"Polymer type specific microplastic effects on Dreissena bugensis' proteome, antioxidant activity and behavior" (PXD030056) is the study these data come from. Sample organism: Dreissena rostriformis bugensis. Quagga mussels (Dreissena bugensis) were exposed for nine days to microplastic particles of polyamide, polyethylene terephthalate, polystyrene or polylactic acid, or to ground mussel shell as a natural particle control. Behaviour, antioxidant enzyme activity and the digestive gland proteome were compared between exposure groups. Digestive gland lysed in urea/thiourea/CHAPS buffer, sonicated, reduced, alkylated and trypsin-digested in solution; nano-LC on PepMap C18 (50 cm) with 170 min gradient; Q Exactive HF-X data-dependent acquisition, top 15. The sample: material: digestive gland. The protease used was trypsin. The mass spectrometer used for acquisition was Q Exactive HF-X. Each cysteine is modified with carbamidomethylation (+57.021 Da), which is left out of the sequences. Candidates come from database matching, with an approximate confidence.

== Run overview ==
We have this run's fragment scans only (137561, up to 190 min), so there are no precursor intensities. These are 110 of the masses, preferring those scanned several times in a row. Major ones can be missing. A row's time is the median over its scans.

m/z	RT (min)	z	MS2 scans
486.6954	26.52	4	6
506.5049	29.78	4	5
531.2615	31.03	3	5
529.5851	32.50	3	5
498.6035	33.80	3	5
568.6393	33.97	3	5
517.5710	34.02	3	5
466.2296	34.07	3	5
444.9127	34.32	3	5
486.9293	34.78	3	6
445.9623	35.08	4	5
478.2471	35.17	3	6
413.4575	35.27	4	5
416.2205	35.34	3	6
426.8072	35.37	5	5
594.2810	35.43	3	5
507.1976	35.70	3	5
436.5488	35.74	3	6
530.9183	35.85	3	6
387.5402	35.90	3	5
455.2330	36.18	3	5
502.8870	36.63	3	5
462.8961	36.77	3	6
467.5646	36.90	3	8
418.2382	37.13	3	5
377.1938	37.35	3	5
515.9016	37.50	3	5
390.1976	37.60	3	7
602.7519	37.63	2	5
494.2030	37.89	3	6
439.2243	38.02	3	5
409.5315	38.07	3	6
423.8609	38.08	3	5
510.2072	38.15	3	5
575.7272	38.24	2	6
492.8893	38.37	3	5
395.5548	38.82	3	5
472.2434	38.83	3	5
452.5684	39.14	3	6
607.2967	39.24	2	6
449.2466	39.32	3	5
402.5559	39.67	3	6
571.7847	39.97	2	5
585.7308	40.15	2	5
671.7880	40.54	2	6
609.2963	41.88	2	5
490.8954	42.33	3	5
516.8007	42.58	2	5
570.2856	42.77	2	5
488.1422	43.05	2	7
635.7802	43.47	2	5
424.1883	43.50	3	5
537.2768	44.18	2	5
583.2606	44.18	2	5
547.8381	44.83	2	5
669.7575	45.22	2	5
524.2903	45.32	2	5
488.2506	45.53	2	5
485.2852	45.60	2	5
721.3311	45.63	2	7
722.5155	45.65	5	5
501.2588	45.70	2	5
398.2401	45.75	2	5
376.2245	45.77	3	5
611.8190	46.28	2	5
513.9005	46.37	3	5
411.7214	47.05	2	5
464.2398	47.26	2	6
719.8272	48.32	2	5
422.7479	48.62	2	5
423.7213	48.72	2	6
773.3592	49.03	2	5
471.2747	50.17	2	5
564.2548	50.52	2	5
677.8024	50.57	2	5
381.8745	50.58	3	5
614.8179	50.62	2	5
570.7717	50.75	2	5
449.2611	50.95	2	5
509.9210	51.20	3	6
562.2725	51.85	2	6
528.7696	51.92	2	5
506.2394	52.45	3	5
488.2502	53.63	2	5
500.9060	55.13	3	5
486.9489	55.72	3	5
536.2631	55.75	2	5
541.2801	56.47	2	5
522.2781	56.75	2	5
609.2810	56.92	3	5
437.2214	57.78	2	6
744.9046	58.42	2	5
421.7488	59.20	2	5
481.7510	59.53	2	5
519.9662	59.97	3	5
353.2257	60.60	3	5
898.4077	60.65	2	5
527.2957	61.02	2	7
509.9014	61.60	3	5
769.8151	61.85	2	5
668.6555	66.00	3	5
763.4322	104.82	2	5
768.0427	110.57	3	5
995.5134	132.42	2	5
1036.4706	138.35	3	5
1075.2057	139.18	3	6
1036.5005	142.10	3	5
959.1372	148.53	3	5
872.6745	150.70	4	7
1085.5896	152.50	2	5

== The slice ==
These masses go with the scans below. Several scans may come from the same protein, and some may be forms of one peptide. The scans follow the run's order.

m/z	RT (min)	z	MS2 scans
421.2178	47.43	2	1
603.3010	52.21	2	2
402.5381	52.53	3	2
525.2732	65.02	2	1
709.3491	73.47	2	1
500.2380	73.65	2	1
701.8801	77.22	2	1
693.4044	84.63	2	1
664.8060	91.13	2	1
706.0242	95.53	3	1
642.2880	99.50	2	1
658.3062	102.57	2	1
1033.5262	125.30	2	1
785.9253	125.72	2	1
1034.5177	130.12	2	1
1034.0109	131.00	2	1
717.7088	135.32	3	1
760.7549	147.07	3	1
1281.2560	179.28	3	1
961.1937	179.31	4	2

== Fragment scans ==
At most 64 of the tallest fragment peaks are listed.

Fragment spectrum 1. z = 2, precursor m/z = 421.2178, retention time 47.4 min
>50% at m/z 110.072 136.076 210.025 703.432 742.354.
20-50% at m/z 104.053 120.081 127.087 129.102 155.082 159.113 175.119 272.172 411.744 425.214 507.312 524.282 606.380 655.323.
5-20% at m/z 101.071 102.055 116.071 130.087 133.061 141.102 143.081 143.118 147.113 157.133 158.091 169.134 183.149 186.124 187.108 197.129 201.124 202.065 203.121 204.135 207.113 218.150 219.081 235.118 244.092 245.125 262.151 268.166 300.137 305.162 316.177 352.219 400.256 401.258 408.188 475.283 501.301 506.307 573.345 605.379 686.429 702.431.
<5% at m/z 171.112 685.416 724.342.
Top candidate: VSMVYSR 90%
From: Delta(3,5)-Delta(2,4)-dienoyl-CoA isomerase, mitochondrial (DPMN_089060, A0A9D4KV90, Dreissena polymorpha)
Fragment matches:
175.119: y1+
262.151: y2+
425.214: y3+
524.282: y4+
655.323: y5+
742.354: y6+
187.108: b2+
158.091: y1-NH3+
245.125: y2-NH3+
408.188: y3-NH3+
724.342: y6-H2O+
300.137: b3-H2O+
159.113: a2+
104.053: imm(M)
136.076: imm(Y)

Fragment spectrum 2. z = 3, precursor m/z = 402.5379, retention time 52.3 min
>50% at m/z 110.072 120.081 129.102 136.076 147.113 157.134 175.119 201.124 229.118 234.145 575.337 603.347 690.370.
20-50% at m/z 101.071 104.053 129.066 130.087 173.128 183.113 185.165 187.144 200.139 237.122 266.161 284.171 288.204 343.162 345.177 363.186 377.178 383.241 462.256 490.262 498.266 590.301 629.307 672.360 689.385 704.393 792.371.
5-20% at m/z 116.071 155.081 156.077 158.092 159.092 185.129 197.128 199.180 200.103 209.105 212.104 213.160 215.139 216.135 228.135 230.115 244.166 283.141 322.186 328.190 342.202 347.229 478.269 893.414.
Top candidate: LAGATYMDVHK 99%
From: Probable imidazolonepropionase (DPMN_004275, A0A9D4MRG9, Dreissena polymorpha)
Fragment matches:
147.113: y1+
284.171: y2+
383.241: y3+
498.266: y4+
629.307: y5+
792.371: y6+
893.414: y7+
185.129: b2+
129.102: y1-H2O+
130.087: y1-NH3+
266.161: y2-H2O+
157.134: a2+
200.103: internal-AGA
212.104: internal-GAT-H2O
230.115: internal-GAT
104.053: imm(M)
110.072: imm(H)
136.076: imm(Y)

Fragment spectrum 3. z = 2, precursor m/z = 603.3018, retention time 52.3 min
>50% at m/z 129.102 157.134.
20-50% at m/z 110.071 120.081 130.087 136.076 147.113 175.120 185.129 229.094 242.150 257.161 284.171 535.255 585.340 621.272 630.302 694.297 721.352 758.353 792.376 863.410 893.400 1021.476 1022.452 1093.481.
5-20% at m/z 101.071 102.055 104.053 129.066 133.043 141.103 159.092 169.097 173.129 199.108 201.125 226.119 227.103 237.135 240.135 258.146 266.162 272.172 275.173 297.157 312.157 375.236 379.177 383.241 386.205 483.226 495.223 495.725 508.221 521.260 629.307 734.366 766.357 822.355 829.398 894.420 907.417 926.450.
The same neutral mass as scan 2, at another charge and at about the same time. Recurring here: scan 2's b2+, y1+, y2+, y3+, y5+ and y6+.
Top candidate: LAGATYMDVHK 99%
From: Probable imidazolonepropionase (DPMN_004275, A0A9D4MRG9, Dreissena polymorpha)
Fragment matches:
147.113: y1+
284.171: y2+
383.241: y3+
629.307: y5+
792.376: y6+
1021.476: y9+
185.129: b2+
242.150: b3+
129.102: y1-H2O+
130.087: y1-NH3+
266.162: y2-H2O+
157.134: a2+
104.053: imm(M)
110.071: imm(H)
136.076: imm(Y)

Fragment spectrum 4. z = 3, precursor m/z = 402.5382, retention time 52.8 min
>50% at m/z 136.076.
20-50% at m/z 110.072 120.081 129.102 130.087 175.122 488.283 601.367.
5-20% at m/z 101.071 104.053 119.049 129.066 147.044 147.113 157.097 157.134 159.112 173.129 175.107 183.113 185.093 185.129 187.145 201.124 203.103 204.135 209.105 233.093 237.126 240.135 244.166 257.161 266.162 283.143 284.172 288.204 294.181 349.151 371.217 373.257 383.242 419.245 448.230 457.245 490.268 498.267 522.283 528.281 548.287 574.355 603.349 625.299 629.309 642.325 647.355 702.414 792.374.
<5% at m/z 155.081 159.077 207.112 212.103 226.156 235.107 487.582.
The same precursor as scan 2 and at about the same time. Recurring here: scan 2's b2+, y1+, y2+, y3+, y4+, y5+ and y6+.
Top candidate: LAGATYMDVHK 99%
From: Probable imidazolonepropionase (DPMN_004275, A0A9D4MRG9, Dreissena polymorpha)
Fragment matches:
147.113: y1+
284.172: y2+
383.242: y3+
498.267: y4+
629.309: y5+
792.374: y6+
185.129: b2+
129.102: y1-H2O+
130.087: y1-NH3+
266.162: y2-H2O+
157.134: a2+
104.053: imm(M)
110.072: imm(H)
136.076: imm(Y)

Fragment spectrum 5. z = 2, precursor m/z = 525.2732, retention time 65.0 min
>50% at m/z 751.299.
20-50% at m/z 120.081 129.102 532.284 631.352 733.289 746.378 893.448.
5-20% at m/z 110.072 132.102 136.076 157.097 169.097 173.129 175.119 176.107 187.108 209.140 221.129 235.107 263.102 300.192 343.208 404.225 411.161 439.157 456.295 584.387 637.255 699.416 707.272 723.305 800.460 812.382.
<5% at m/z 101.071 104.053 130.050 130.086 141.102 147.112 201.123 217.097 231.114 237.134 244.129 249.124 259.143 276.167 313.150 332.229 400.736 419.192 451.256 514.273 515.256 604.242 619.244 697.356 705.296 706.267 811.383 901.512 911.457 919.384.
Top candidate: GVFDVQQTR 99%
From: Probable imidazolonepropionase (DPMN_004275, A0A9D4MRG9, Dreissena polymorpha)
Fragment matches:
175.119: y1+
276.167: y2+
404.225: y3+
532.284: y4+
631.352: y5+
746.378: y6+
893.448: y7+
157.097: b2+
419.192: b4+
259.143: y2-NH3+
514.273: y4-H2O+
515.256: y4-NH3+
129.102: a2+
101.071: imm(Q)
120.081: imm(F)

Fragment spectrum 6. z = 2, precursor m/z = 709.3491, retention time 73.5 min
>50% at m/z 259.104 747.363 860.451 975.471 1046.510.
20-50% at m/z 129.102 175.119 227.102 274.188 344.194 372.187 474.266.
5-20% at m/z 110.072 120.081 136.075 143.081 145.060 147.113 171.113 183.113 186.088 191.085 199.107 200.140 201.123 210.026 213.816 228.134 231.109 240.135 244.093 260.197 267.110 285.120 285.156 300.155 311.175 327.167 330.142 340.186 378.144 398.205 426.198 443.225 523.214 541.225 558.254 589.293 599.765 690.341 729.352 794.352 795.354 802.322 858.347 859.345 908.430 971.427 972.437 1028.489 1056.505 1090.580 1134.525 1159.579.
Top candidate: SGNIADIGTDAEVR 99%
From: Probable imidazolonepropionase (DPMN_004275, A0A9D4MRG9, Dreissena polymorpha)
Fragment matches:
175.119: y1+
274.188: y2+
474.266: y4+
589.293: y5+
690.341: y6+
747.363: y7+
860.451: y8+
975.471: y9+
1046.510: y10+
145.060: b2+
259.104: b3+
372.187: b4+
443.225: b5+
558.254: b6+
729.352: y7-H2O+
426.198: b5-NH3+
541.225: b6-NH3+
231.109: a3+
344.194: a4+
171.113: internal-IG
200.140: internal-NI-CO
228.134: internal-NI
285.156: internal-GNI
300.155: internal-IAD

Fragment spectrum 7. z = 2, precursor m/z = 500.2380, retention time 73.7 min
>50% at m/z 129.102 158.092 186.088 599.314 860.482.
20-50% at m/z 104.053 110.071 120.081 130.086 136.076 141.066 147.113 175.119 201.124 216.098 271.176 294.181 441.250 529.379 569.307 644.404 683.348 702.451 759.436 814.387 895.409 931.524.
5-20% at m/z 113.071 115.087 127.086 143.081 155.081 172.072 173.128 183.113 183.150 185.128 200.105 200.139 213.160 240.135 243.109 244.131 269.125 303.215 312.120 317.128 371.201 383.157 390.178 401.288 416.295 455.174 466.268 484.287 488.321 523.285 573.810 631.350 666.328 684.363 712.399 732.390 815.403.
Top candidate: NAMNGAFFK 99%
From: Delta(3,5)-Delta(2,4)-dienoyl-CoA isomerase, mitochondrial (DPMN_089060, A0A9D4KV90, Dreissena polymorpha)
Fragment matches:
147.113: y1+
294.181: y2+
441.250: y3+
569.307: y5+
683.348: y6+
814.387: y7+
186.088: b2+
317.128: b3+
129.102: y1-H2O+
130.086: y1-NH3+
666.328: y6-NH3+
158.092: a2+
243.109: internal-NGA
390.178: internal-NGAF
104.053: imm(M)
120.081: imm(F)

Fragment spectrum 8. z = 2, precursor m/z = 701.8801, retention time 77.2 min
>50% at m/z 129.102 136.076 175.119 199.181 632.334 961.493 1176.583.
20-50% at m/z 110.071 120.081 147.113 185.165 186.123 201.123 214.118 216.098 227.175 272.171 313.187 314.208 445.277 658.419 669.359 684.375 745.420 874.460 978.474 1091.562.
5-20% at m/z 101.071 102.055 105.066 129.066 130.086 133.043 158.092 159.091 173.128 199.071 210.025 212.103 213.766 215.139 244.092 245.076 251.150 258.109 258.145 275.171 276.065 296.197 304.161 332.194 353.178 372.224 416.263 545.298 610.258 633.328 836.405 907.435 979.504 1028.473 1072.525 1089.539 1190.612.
Top candidate: LLSQSEISLQER 99%
From: non-specific serine/threonine protein kinase (DPMN_136097, A0A9D4G241, Dreissena polymorpha)
Fragment matches:
175.119: y1+
304.161: y2+
545.298: y4+
632.334: y5+
745.420: y6+
874.460: y7+
961.493: y8+
1089.539: y9+
1176.583: y10+
227.175: b2+
314.208: b3+
158.092: y1-NH3+
1072.525: y9-NH3+
296.197: b3-H2O+
199.181: a2+
101.071: imm(Q)
102.055: imm(E)
Further peaks fit a co-eluting peptide: NVVIAAGFSGHGFK (2+), giving y1+ 147.113, b2+ 214.118, b3+ 313.187, y8+ 836.405, y9+ 907.435, y10+ 978.474, y11+ 1091.562

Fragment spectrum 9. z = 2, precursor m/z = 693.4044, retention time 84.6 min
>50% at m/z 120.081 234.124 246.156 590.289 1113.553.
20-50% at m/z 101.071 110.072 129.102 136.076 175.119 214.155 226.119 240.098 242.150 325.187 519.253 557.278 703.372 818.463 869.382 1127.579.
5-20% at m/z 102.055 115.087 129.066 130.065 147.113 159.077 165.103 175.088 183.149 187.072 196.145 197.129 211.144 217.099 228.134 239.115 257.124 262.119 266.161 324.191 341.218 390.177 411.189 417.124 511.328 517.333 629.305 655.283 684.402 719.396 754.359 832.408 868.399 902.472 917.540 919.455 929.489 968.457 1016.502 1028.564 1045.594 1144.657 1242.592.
Top candidate: QIVQVVSDGTLVK 99%
From: Probable imidazolonepropionase (DPMN_004275, A0A9D4MRG9, Dreissena polymorpha)
Fragment matches:
147.113: y1+
517.333: y5+
719.396: y7+
818.463: y8+
917.540: y9+
1045.594: y10+
1144.657: y11+
242.150: b2+
341.218: b3+
129.102: y1-H2O+
1028.564: y10-NH3+
324.191: b3-NH3+
101.071: a1+
214.155: a2+
684.402: precursor-H2O++

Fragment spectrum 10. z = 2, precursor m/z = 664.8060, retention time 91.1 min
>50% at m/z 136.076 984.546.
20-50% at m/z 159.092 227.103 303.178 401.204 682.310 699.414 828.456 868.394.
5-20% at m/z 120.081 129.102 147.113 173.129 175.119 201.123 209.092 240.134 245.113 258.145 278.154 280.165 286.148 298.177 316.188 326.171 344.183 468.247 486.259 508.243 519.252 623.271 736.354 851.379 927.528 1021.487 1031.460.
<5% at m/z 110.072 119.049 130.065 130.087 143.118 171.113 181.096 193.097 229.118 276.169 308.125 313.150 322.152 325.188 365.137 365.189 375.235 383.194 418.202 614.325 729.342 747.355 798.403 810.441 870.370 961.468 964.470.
Top candidate: SGYGLDLN[+0.9840]TEMK 98%
From: Probable imidazolonepropionase (DPMN_004275, A0A9D4MRG9, Dreissena polymorpha)
Fragment matches:
147.113: y1+
278.154: y2+
508.243: y4+
623.271: y5+
736.354: y6+
851.379: y7+
964.470: y8+
1021.487: y9+
308.125: b3+
129.102: y1-H2O+
130.087: y1-NH3+
136.076: imm(Y)

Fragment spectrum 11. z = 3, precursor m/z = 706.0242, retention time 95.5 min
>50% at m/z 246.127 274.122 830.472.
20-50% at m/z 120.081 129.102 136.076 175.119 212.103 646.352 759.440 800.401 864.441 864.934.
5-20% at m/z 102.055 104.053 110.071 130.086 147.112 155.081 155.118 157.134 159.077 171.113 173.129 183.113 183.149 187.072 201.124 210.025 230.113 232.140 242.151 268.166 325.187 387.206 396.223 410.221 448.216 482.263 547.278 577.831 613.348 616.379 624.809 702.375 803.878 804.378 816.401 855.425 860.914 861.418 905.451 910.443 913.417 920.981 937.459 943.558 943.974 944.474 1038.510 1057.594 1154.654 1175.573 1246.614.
Top candidate: CIIPGLVDAHTHPVWAGDR selected as M+2 90%
From: Probable imidazolonepropionase (DPMN_004275, A0A9D4MRG9, Dreissena polymorpha)
Fragment matches:
175.119: y1+
800.401: y7+
937.459: y8+
1038.510: y9+
1175.573: y10+
1246.614: y11+
864.441: y16++
920.981: y17++
274.122: b2+
387.206: b3+
855.425: y16-H2O++
246.127: a2+
268.166: internal-IPG
482.263: internal-PGLVD
110.071: imm(H)

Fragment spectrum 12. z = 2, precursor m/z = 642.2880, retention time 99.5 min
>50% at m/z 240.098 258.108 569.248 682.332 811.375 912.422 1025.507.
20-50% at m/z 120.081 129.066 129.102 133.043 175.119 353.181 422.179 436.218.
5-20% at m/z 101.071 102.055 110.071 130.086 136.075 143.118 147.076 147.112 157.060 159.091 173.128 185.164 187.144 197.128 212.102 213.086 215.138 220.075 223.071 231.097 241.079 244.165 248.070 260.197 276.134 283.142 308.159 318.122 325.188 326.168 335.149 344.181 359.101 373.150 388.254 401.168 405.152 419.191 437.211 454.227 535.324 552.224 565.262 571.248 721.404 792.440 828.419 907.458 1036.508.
Top candidate: CSEDAWFQIK 99%
From: Delta(3,5)-Delta(2,4)-dienoyl-CoA isomerase, mitochondrial (DPMN_089060, A0A9D4KV90, Dreissena polymorpha)
Fragment matches:
147.112: y1+
260.197: y2+
388.254: y3+
535.324: y4+
721.404: y5+
792.440: y6+
907.458: y7+
1036.508: y8+
248.070: b2+
129.102: y1-H2O+
130.086: y1-NH3+
359.101: b3-H2O+
133.043: a1+
220.075: a2+
101.071: imm(Q)
102.055: imm(E)
120.081: imm(F)
159.091: imm(W)

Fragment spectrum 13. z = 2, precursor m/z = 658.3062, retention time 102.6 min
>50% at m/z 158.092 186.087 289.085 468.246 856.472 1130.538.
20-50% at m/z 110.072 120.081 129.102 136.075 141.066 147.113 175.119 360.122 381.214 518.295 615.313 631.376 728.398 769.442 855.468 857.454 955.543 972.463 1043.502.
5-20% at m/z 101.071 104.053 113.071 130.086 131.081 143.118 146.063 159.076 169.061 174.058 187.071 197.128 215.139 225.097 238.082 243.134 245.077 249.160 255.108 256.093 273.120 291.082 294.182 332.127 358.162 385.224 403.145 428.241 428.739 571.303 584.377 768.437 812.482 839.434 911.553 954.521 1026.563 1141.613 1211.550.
Top candidate: NASADELFSSFK 90%
From: Probable imidazolonepropionase (DPMN_004275, A0A9D4MRG9, Dreissena polymorpha)
Fragment matches:
147.113: y1+
294.182: y2+
381.214: y3+
468.246: y4+
615.313: y5+
728.398: y6+
972.463: y8+
1043.502: y9+
1130.538: y10+
186.087: b2+
273.120: b3+
129.102: y1-H2O+
130.086: y1-NH3+
839.434: y7-H2O+
169.061: b2-NH3+
255.108: b3-H2O+
256.093: b3-NH3+
158.092: a2+
131.081: internal-AS-CO
141.066: internal-AS-H2O
159.076: internal-AS
187.071: internal-AD
215.139: internal-EL-CO
243.134: internal-EL
245.077: internal-DE
358.162: internal-DEL
403.145: internal-SADE
120.081: imm(F)

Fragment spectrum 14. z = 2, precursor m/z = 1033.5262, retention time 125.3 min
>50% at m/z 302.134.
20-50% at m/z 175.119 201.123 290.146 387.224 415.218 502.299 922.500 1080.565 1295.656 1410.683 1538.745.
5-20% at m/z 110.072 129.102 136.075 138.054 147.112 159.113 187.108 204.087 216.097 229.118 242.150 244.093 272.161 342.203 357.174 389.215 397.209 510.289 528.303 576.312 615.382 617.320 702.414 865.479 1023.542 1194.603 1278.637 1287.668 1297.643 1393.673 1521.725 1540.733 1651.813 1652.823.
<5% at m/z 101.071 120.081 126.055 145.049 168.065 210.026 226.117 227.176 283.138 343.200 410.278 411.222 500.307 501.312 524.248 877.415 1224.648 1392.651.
Top candidate: SVDILQDTNGTGYSILVDR 99%
From: Probable imidazolonepropionase (DPMN_004275, A0A9D4MRG9, Dreissena polymorpha)
Fragment matches:
175.119: y1+
290.146: y2+
389.215: y3+
502.299: y4+
615.382: y5+
702.414: y6+
865.479: y7+
922.500: y8+
1023.542: y9+
1080.565: y10+
1194.603: y11+
1295.656: y12+
1410.683: y13+
1538.745: y14+
1651.813: y15+
187.108: b2+
302.134: b3+
415.218: b4+
528.303: b5+
1278.637: y12-NH3+
1521.725: y14-NH3+
397.209: b4-H2O+
510.289: b5-H2O+
159.113: a2+
387.224: a4+
500.307: a5+
201.123: internal-SI
216.097: internal-TN
227.176: internal-IL
229.118: internal-DI
242.150: internal-LQ
244.093: internal-QD
342.203: internal-DIL
357.174: internal-LQD
101.071: imm(Q)
136.075: imm(Y)
1652.823: y15+ isotope

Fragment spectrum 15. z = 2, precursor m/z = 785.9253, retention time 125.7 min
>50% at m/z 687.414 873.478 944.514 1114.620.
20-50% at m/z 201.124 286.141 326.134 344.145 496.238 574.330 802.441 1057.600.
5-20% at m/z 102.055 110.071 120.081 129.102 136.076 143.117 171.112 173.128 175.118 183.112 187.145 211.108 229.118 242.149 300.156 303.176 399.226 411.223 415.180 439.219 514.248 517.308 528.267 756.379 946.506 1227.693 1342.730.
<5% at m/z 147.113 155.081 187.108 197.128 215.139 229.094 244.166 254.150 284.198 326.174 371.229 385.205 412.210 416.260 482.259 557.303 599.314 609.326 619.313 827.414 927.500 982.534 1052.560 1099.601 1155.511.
Top candidate: EVDLGLAADLGTLQR 99%
From: Delta(3,5)-Delta(2,4)-dienoyl-CoA isomerase, mitochondrial (DPMN_089060, A0A9D4KV90, Dreissena polymorpha)
Fragment matches:
175.118: y1+
303.176: y2+
416.260: y3+
517.308: y4+
574.330: y5+
687.414: y6+
802.441: y7+
873.478: y8+
944.514: y9+
1057.600: y10+
1114.620: y11+
1227.693: y12+
1342.730: y13+
229.118: b2+
344.145: b3+
514.248: b5+
557.303: y5-NH3+
211.108: b2-H2O+
326.134: b3-H2O+
439.219: b4-H2O+
496.238: b5-H2O+
609.326: b6-H2O+
102.055: a1+
201.124: a2+
143.117: internal-LG-CO
171.112: internal-LG
187.145: internal-TL-CO
197.128: internal-TL-H2O
215.139: internal-TL
242.149: internal-LQ
284.198: internal-LGL
286.141: internal-DLG
300.156: internal-ADL
385.205: internal-VDLG
399.226: internal-DLGL

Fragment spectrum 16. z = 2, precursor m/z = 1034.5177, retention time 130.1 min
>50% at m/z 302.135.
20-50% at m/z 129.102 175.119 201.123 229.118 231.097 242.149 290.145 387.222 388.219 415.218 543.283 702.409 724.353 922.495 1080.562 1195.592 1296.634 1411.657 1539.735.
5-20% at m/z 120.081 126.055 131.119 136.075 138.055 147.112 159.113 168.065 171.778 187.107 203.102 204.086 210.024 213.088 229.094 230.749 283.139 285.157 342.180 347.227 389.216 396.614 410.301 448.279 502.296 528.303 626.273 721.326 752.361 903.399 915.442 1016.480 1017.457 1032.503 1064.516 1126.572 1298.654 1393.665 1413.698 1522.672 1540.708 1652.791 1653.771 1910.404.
Top candidate: SVDILQDTN[+0.9840]GTGYSILVDR selected as M+1 90%
From: Probable imidazolonepropionase (DPMN_004275, A0A9D4MRG9, Dreissena polymorpha)
Fragment matches:
175.119: y1+
290.145: y2+
389.216: y3+
502.296: y4+
702.409: y6+
922.495: y8+
1080.562: y10+
1195.592: y11+
1296.634: y12+
1411.657: y13+
1539.735: y14+
1652.791: y15+
187.107: b2+
302.135: b3+
415.218: b4+
528.303: b5+
1393.665: y13-H2O+
1522.672: y14-NH3+
159.113: a2+
387.222: a4+
201.123: internal-SI
229.118: internal-DI
242.149: internal-LQ
136.075: imm(Y)

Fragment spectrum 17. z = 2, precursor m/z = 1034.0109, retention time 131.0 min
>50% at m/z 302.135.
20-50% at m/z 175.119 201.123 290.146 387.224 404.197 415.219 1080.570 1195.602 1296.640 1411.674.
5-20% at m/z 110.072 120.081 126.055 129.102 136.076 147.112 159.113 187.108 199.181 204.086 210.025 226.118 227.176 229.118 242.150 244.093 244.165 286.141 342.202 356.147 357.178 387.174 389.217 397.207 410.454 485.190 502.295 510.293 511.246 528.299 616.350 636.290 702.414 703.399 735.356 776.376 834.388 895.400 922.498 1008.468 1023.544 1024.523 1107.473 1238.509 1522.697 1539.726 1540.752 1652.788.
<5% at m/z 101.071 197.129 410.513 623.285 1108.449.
Relative to scan 14, this peptide measures about 0.97 Da heavier. Shared peaks include that scan's y1+, y2+, y3+, y4+, y6+, y8+, y9+ and y10+. Shifted by that mass: that scan's y12+ to 1296.640, y13+ to 1411.674, y14+ to 1539.726, y15+ to 1652.788.
Top candidate: SVDILQDTN[+0.9840]GTGYSILVDR 99%
From: Probable imidazolonepropionase (DPMN_004275, A0A9D4MRG9, Dreissena polymorpha)
Fragment matches:
175.119: y1+
290.146: y2+
389.217: y3+
502.295: y4+
702.414: y6+
922.498: y8+
1023.544: y9+
1080.570: y10+
1195.602: y11+
1296.640: y12+
1411.674: y13+
1539.726: y14+
1652.788: y15+
187.108: b2+
302.135: b3+
415.219: b4+
528.299: b5+
1522.697: y14-NH3+
397.207: b4-H2O+
510.293: b5-H2O+
159.113: a2+
387.224: a4+
199.181: internal-IL-CO
201.123: internal-SI
227.176: internal-IL
229.118: internal-DI
242.150: internal-LQ
244.093: internal-QD
342.202: internal-DIL
357.178: internal-LQD
101.071: imm(Q)
136.076: imm(Y)

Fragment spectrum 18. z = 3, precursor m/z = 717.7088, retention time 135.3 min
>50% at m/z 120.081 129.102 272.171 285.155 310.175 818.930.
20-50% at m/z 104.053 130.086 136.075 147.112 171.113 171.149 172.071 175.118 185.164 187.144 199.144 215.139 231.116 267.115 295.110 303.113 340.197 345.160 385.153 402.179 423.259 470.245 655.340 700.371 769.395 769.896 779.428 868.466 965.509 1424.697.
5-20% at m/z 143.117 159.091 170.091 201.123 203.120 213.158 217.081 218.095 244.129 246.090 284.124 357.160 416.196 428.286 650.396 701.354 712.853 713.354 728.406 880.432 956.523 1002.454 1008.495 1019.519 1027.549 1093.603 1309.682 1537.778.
Top candidate: LGNMVVLN[+0.9840]TDKWENLIYK 99%
From: Probable imidazolonepropionase (DPMN_004275, A0A9D4MRG9, Dreissena polymorpha)
Fragment matches:
147.112: y1+
310.175: y2+
423.259: y3+
779.428: y6+
965.509: y7+
1093.603: y8+
1309.682: y10+
655.340: y10++
1424.697: y11+
712.853: y11++
1537.778: y12+
769.395: y12++
818.930: y13++
868.466: y14++
1019.519: y17++
171.113: b2+
285.155: b3+
416.196: b4+
129.102: y1-H2O+
130.086: y1-NH3+
143.117: a2+
171.149: internal-VV-CO
172.071: internal-GN
185.164: internal-VL-CO
199.144: internal-VV
203.120: internal-MV-CO
213.158: internal-VL
217.081: internal-N[+0.9840]T
218.095: internal-NM-CO
231.116: internal-MV
244.129: internal-DK
246.090: internal-NM
303.113: internal-GNM
345.160: internal-NMV
402.179: internal-GNMV
104.053: imm(M)
136.075: imm(Y)
159.091: imm(W)
713.354: y11++ isotope
769.896: y12++ isotope

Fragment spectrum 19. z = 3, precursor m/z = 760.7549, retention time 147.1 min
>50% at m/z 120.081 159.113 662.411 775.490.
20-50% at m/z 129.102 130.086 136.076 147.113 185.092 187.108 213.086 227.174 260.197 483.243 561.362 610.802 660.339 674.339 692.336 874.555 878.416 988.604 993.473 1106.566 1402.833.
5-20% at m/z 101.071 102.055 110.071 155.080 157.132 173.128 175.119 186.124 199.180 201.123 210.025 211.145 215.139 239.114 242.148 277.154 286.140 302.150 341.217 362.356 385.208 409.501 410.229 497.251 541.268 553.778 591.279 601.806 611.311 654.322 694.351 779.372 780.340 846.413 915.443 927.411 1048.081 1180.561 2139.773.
Top candidate: VSPDLQHTPGFINVLTTSILK 90%
From: MI domain-containing protein (DPMN_009595, A0A9D4S073, Dreissena polymorpha)
Fragment matches:
147.113: y1+
260.197: y2+
561.362: y5+
662.411: y6+
775.490: y7+
874.555: y8+
988.604: y9+
1402.833: y13+
187.108: b2+
129.102: y1-H2O+
130.086: y1-NH3+
159.113: a2+
302.150: internal-PGF
692.336: internal-PDLQHT
101.071: imm(Q)
110.071: imm(H)
120.081: imm(F)

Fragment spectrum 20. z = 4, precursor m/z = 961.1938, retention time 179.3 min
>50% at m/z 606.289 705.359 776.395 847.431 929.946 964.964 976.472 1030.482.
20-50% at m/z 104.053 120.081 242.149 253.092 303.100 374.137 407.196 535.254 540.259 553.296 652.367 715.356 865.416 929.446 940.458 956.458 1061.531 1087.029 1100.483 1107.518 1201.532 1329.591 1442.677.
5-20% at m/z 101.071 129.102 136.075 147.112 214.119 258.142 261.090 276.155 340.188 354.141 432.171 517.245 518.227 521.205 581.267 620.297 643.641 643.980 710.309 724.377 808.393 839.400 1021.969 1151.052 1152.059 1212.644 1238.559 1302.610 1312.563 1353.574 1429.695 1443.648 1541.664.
Top candidate: DHTVQEGLEHIGIWNQAMLQSTDMMEAAVAQMQ[+0.9840]K 98%
From: Delta(3,5)-Delta(2,4)-dienoyl-CoA isomerase, mitochondrial (DPMN_089060, A0A9D4KV90, Dreissena polymorpha)
Fragment matches:
147.112: y1+
276.155: y2+
407.196: y3+
535.254: y4+
606.289: y5+
705.359: y6+
776.395: y7+
847.431: y8+
976.472: y9+
1107.518: y10+
1238.559: y11+
1353.574: y12+
1541.664: y14+
253.092: b2+
354.141: b3+
581.267: b5+
710.309: b6+
1429.695: b13+
715.356: b13++
808.393: b14++
865.416: b15++
929.446: b16++
964.964: b17++
643.641: b17+++
1030.482: b18++
1087.029: b19++
1151.052: b20++
1302.610: b23++
129.102: y1-H2O+
258.142: y2-H2O+
517.245: y4-H2O+
518.227: y4-NH3+
956.458: b17-NH3++
1021.969: b18-NH3++
242.149: internal-LQ
261.090: internal-ME
432.171: internal-QSTD
101.071: imm(Q)
104.053: imm(M)
643.980: b17+++ isotope
929.946: b16++ isotope

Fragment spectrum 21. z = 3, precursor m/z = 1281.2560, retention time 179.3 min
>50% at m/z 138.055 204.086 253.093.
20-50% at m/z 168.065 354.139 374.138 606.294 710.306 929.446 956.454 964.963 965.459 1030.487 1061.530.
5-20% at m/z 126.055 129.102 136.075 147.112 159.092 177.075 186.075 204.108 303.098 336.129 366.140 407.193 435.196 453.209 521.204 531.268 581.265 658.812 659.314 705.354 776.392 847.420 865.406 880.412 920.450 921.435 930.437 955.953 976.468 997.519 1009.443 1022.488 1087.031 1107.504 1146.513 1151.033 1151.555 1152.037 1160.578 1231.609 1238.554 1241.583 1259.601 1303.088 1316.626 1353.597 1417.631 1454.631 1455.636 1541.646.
Same neutral mass as scan 20, at another charge and at about the same time. Recurring here: scan 20's y6+, y7+, y8+, y9+, y10+, y11+, y12+ and y14+.
Top candidate: DHTVQEGLEHIGIWNQAMLQSTDMMEAAVAQMQ[+0.9840]K 90%
From: Delta(3,5)-Delta(2,4)-dienoyl-CoA isomerase, mitochondrial (DPMN_089060, A0A9D4KV90, Dreissena polymorpha)
Fragment matches:
147.112: y1+
407.193: y3+
606.294: y5+
705.354: y6+
776.392: y7+
847.420: y8+
976.468: y9+
1107.504: y10+
1238.554: y11+
1353.597: y12+
1454.631: y13+
1541.646: y14+
253.093: b2+
354.139: b3+
453.209: b4+
581.265: b5+
710.306: b6+
880.412: b8+
1009.443: b9+
1146.513: b10+
1259.601: b11+
1316.626: b12+
658.812: b12++
865.406: b15++
929.446: b16++
964.963: b17++
1030.487: b18++
1087.031: b19++
129.102: y1-H2O+
336.129: b3-H2O+
435.196: b4-H2O+
1241.583: b11-H2O+
920.450: b16-H2O++
955.953: b17-H2O++
956.454: b17-NH3++
1231.609: a11+
159.092: imm(W)
659.314: b12++ isotope
965.459: b17++ isotope
1455.636: y13+ isotope

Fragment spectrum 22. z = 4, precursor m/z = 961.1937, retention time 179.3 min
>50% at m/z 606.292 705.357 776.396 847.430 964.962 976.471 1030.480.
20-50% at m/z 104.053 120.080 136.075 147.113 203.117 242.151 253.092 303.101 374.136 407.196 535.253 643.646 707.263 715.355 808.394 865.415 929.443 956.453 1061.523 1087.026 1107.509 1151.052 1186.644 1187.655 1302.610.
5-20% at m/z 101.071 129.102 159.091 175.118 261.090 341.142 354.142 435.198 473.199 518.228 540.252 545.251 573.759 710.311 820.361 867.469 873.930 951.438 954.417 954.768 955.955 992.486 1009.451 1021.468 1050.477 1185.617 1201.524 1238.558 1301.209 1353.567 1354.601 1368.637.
The same precursor as scan 20 and at about the same time. Shared peaks include scan 20's y5+, y6+, y7+, y8+, y9+, y10+, y11+ and y12+.
Top candidate: DHTVQEGLEHIGIWNQAMLQSTDMMEAAVAQMQ[+0.9840]K 95%
From: Delta(3,5)-Delta(2,4)-dienoyl-CoA isomerase, mitochondrial (DPMN_089060, A0A9D4KV90, Dreissena polymorpha)
Fragment matches:
147.113: y1+
407.196: y3+
535.253: y4+
606.292: y5+
705.357: y6+
776.396: y7+
847.430: y8+
976.471: y9+
1107.509: y10+
1238.558: y11+
1353.567: y12+
253.092: b2+
354.142: b3+
710.311: b6+
1009.451: b9+
573.759: b10++
715.355: b13++
808.394: b14++
865.415: b15++
929.443: b16++
964.962: b17++
643.646: b17+++
1030.480: b18++
1087.026: b19++
1151.052: b20++
1302.610: b23++
129.102: y1-H2O+
518.228: y4-NH3+
545.251: y10-H2O++
435.198: b4-H2O+
955.955: b17-H2O++
956.453: b17-NH3++
1021.468: b18-H2O++
242.151: internal-LQ
261.090: internal-ME
101.071: imm(Q)
104.053: imm(M)
159.091: imm(W)

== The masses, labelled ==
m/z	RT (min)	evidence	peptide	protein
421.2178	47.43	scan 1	VSMVYSR	Delta(3,5)-Delta(2,4)-dienoyl-CoA isomerase, mitochondrial (A0A9D4KV90)
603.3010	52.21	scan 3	LAGATYMDVHK	Probable imidazolonepropionase (A0A9D4MRG9)
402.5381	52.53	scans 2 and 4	LAGATYMDVHK	Probable imidazolonepropionase (A0A9D4MRG9)
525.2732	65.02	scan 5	GVFDVQQTR	Probable imidazolonepropionase (A0A9D4MRG9)
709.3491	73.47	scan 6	SGNIADIGTDAEVR	Probable imidazolonepropionase (A0A9D4MRG9)
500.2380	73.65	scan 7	NAMNGAFFK	Delta(3,5)-Delta(2,4)-dienoyl-CoA isomerase, mitochondrial (A0A9D4KV90)
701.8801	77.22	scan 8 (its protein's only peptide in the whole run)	LLSQSEISLQER	non-specific serine/threonine protein kinase (A0A9D4G241) (rests on one peptide)
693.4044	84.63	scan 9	QIVQVVSDGTLVK	Probable imidazolonepropionase (A0A9D4MRG9)
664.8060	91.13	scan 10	SGYGLDLN[+0.9840]TEMK	Probable imidazolonepropionase (A0A9D4MRG9)
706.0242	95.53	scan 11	CIIPGLVDAHTHPVWAGDR selected as M+2	Probable imidazolonepropionase (A0A9D4MRG9)
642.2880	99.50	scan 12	CSEDAWFQIK	Delta(3,5)-Delta(2,4)-dienoyl-CoA isomerase, mitochondrial (A0A9D4KV90)
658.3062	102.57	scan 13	NASADELFSSFK	Probable imidazolonepropionase (A0A9D4MRG9)
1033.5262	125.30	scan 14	SVDILQDTNGTGYSILVDR	Probable imidazolonepropionase (A0A9D4MRG9)
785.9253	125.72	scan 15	EVDLGLAADLGTLQR	Delta(3,5)-Delta(2,4)-dienoyl-CoA isomerase, mitochondrial (A0A9D4KV90)
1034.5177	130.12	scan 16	SVDILQDTN[+0.9840]GTGYSILVDR selected as M+1	Probable imidazolonepropionase (A0A9D4MRG9)
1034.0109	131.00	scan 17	SVDILQDTN[+0.9840]GTGYSILVDR	Probable imidazolonepropionase (A0A9D4MRG9)
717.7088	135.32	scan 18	LGNMVVLN[+0.9840]TDKWENLIYK	Probable imidazolonepropionase (A0A9D4MRG9)
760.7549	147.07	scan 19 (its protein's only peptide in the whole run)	VSPDLQHTPGFINVLTTSILK	MI domain-containing protein (A0A9D4S073) (rests on one peptide)
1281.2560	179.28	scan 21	DHTVQEGLEHIGIWNQAMLQSTDMMEAAVAQMQ[+0.9840]K	Delta(3,5)-Delta(2,4)-dienoyl-CoA isomerase, mitochondrial (A0A9D4KV90)
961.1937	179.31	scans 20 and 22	DHTVQEGLEHIGIWNQAMLQSTDMMEAAVAQMQ[+0.9840]K	Delta(3,5)-Delta(2,4)-dienoyl-CoA isomerase, mitochondrial (A0A9D4KV90)

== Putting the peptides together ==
- Scans 1, 7, 12, 15, 20, 21 and 22: 5 peptides of Delta(3,5)-Delta(2,4)-dienoyl-CoA isomerase, mitochondrial (DPMN_089060, A0A9D4KV90, Dreissena polymorpha). These scans cover residues 55-63, 165-189 and 255-295 of its 303 residues.
- Scans 2, 3, 4, 5, 6, 9, 10, 11, 13, 14, 16, 17 and 18: 9 peptides of Probable imidazolonepropionase (DPMN_004275, A0A9D4MRG9, Dreissena polymorpha). These scans cover residues 14-26, 33-65, 83-101, 109-119, 133-144, 162-173, 240-248 and 392-409 of its 431 residues.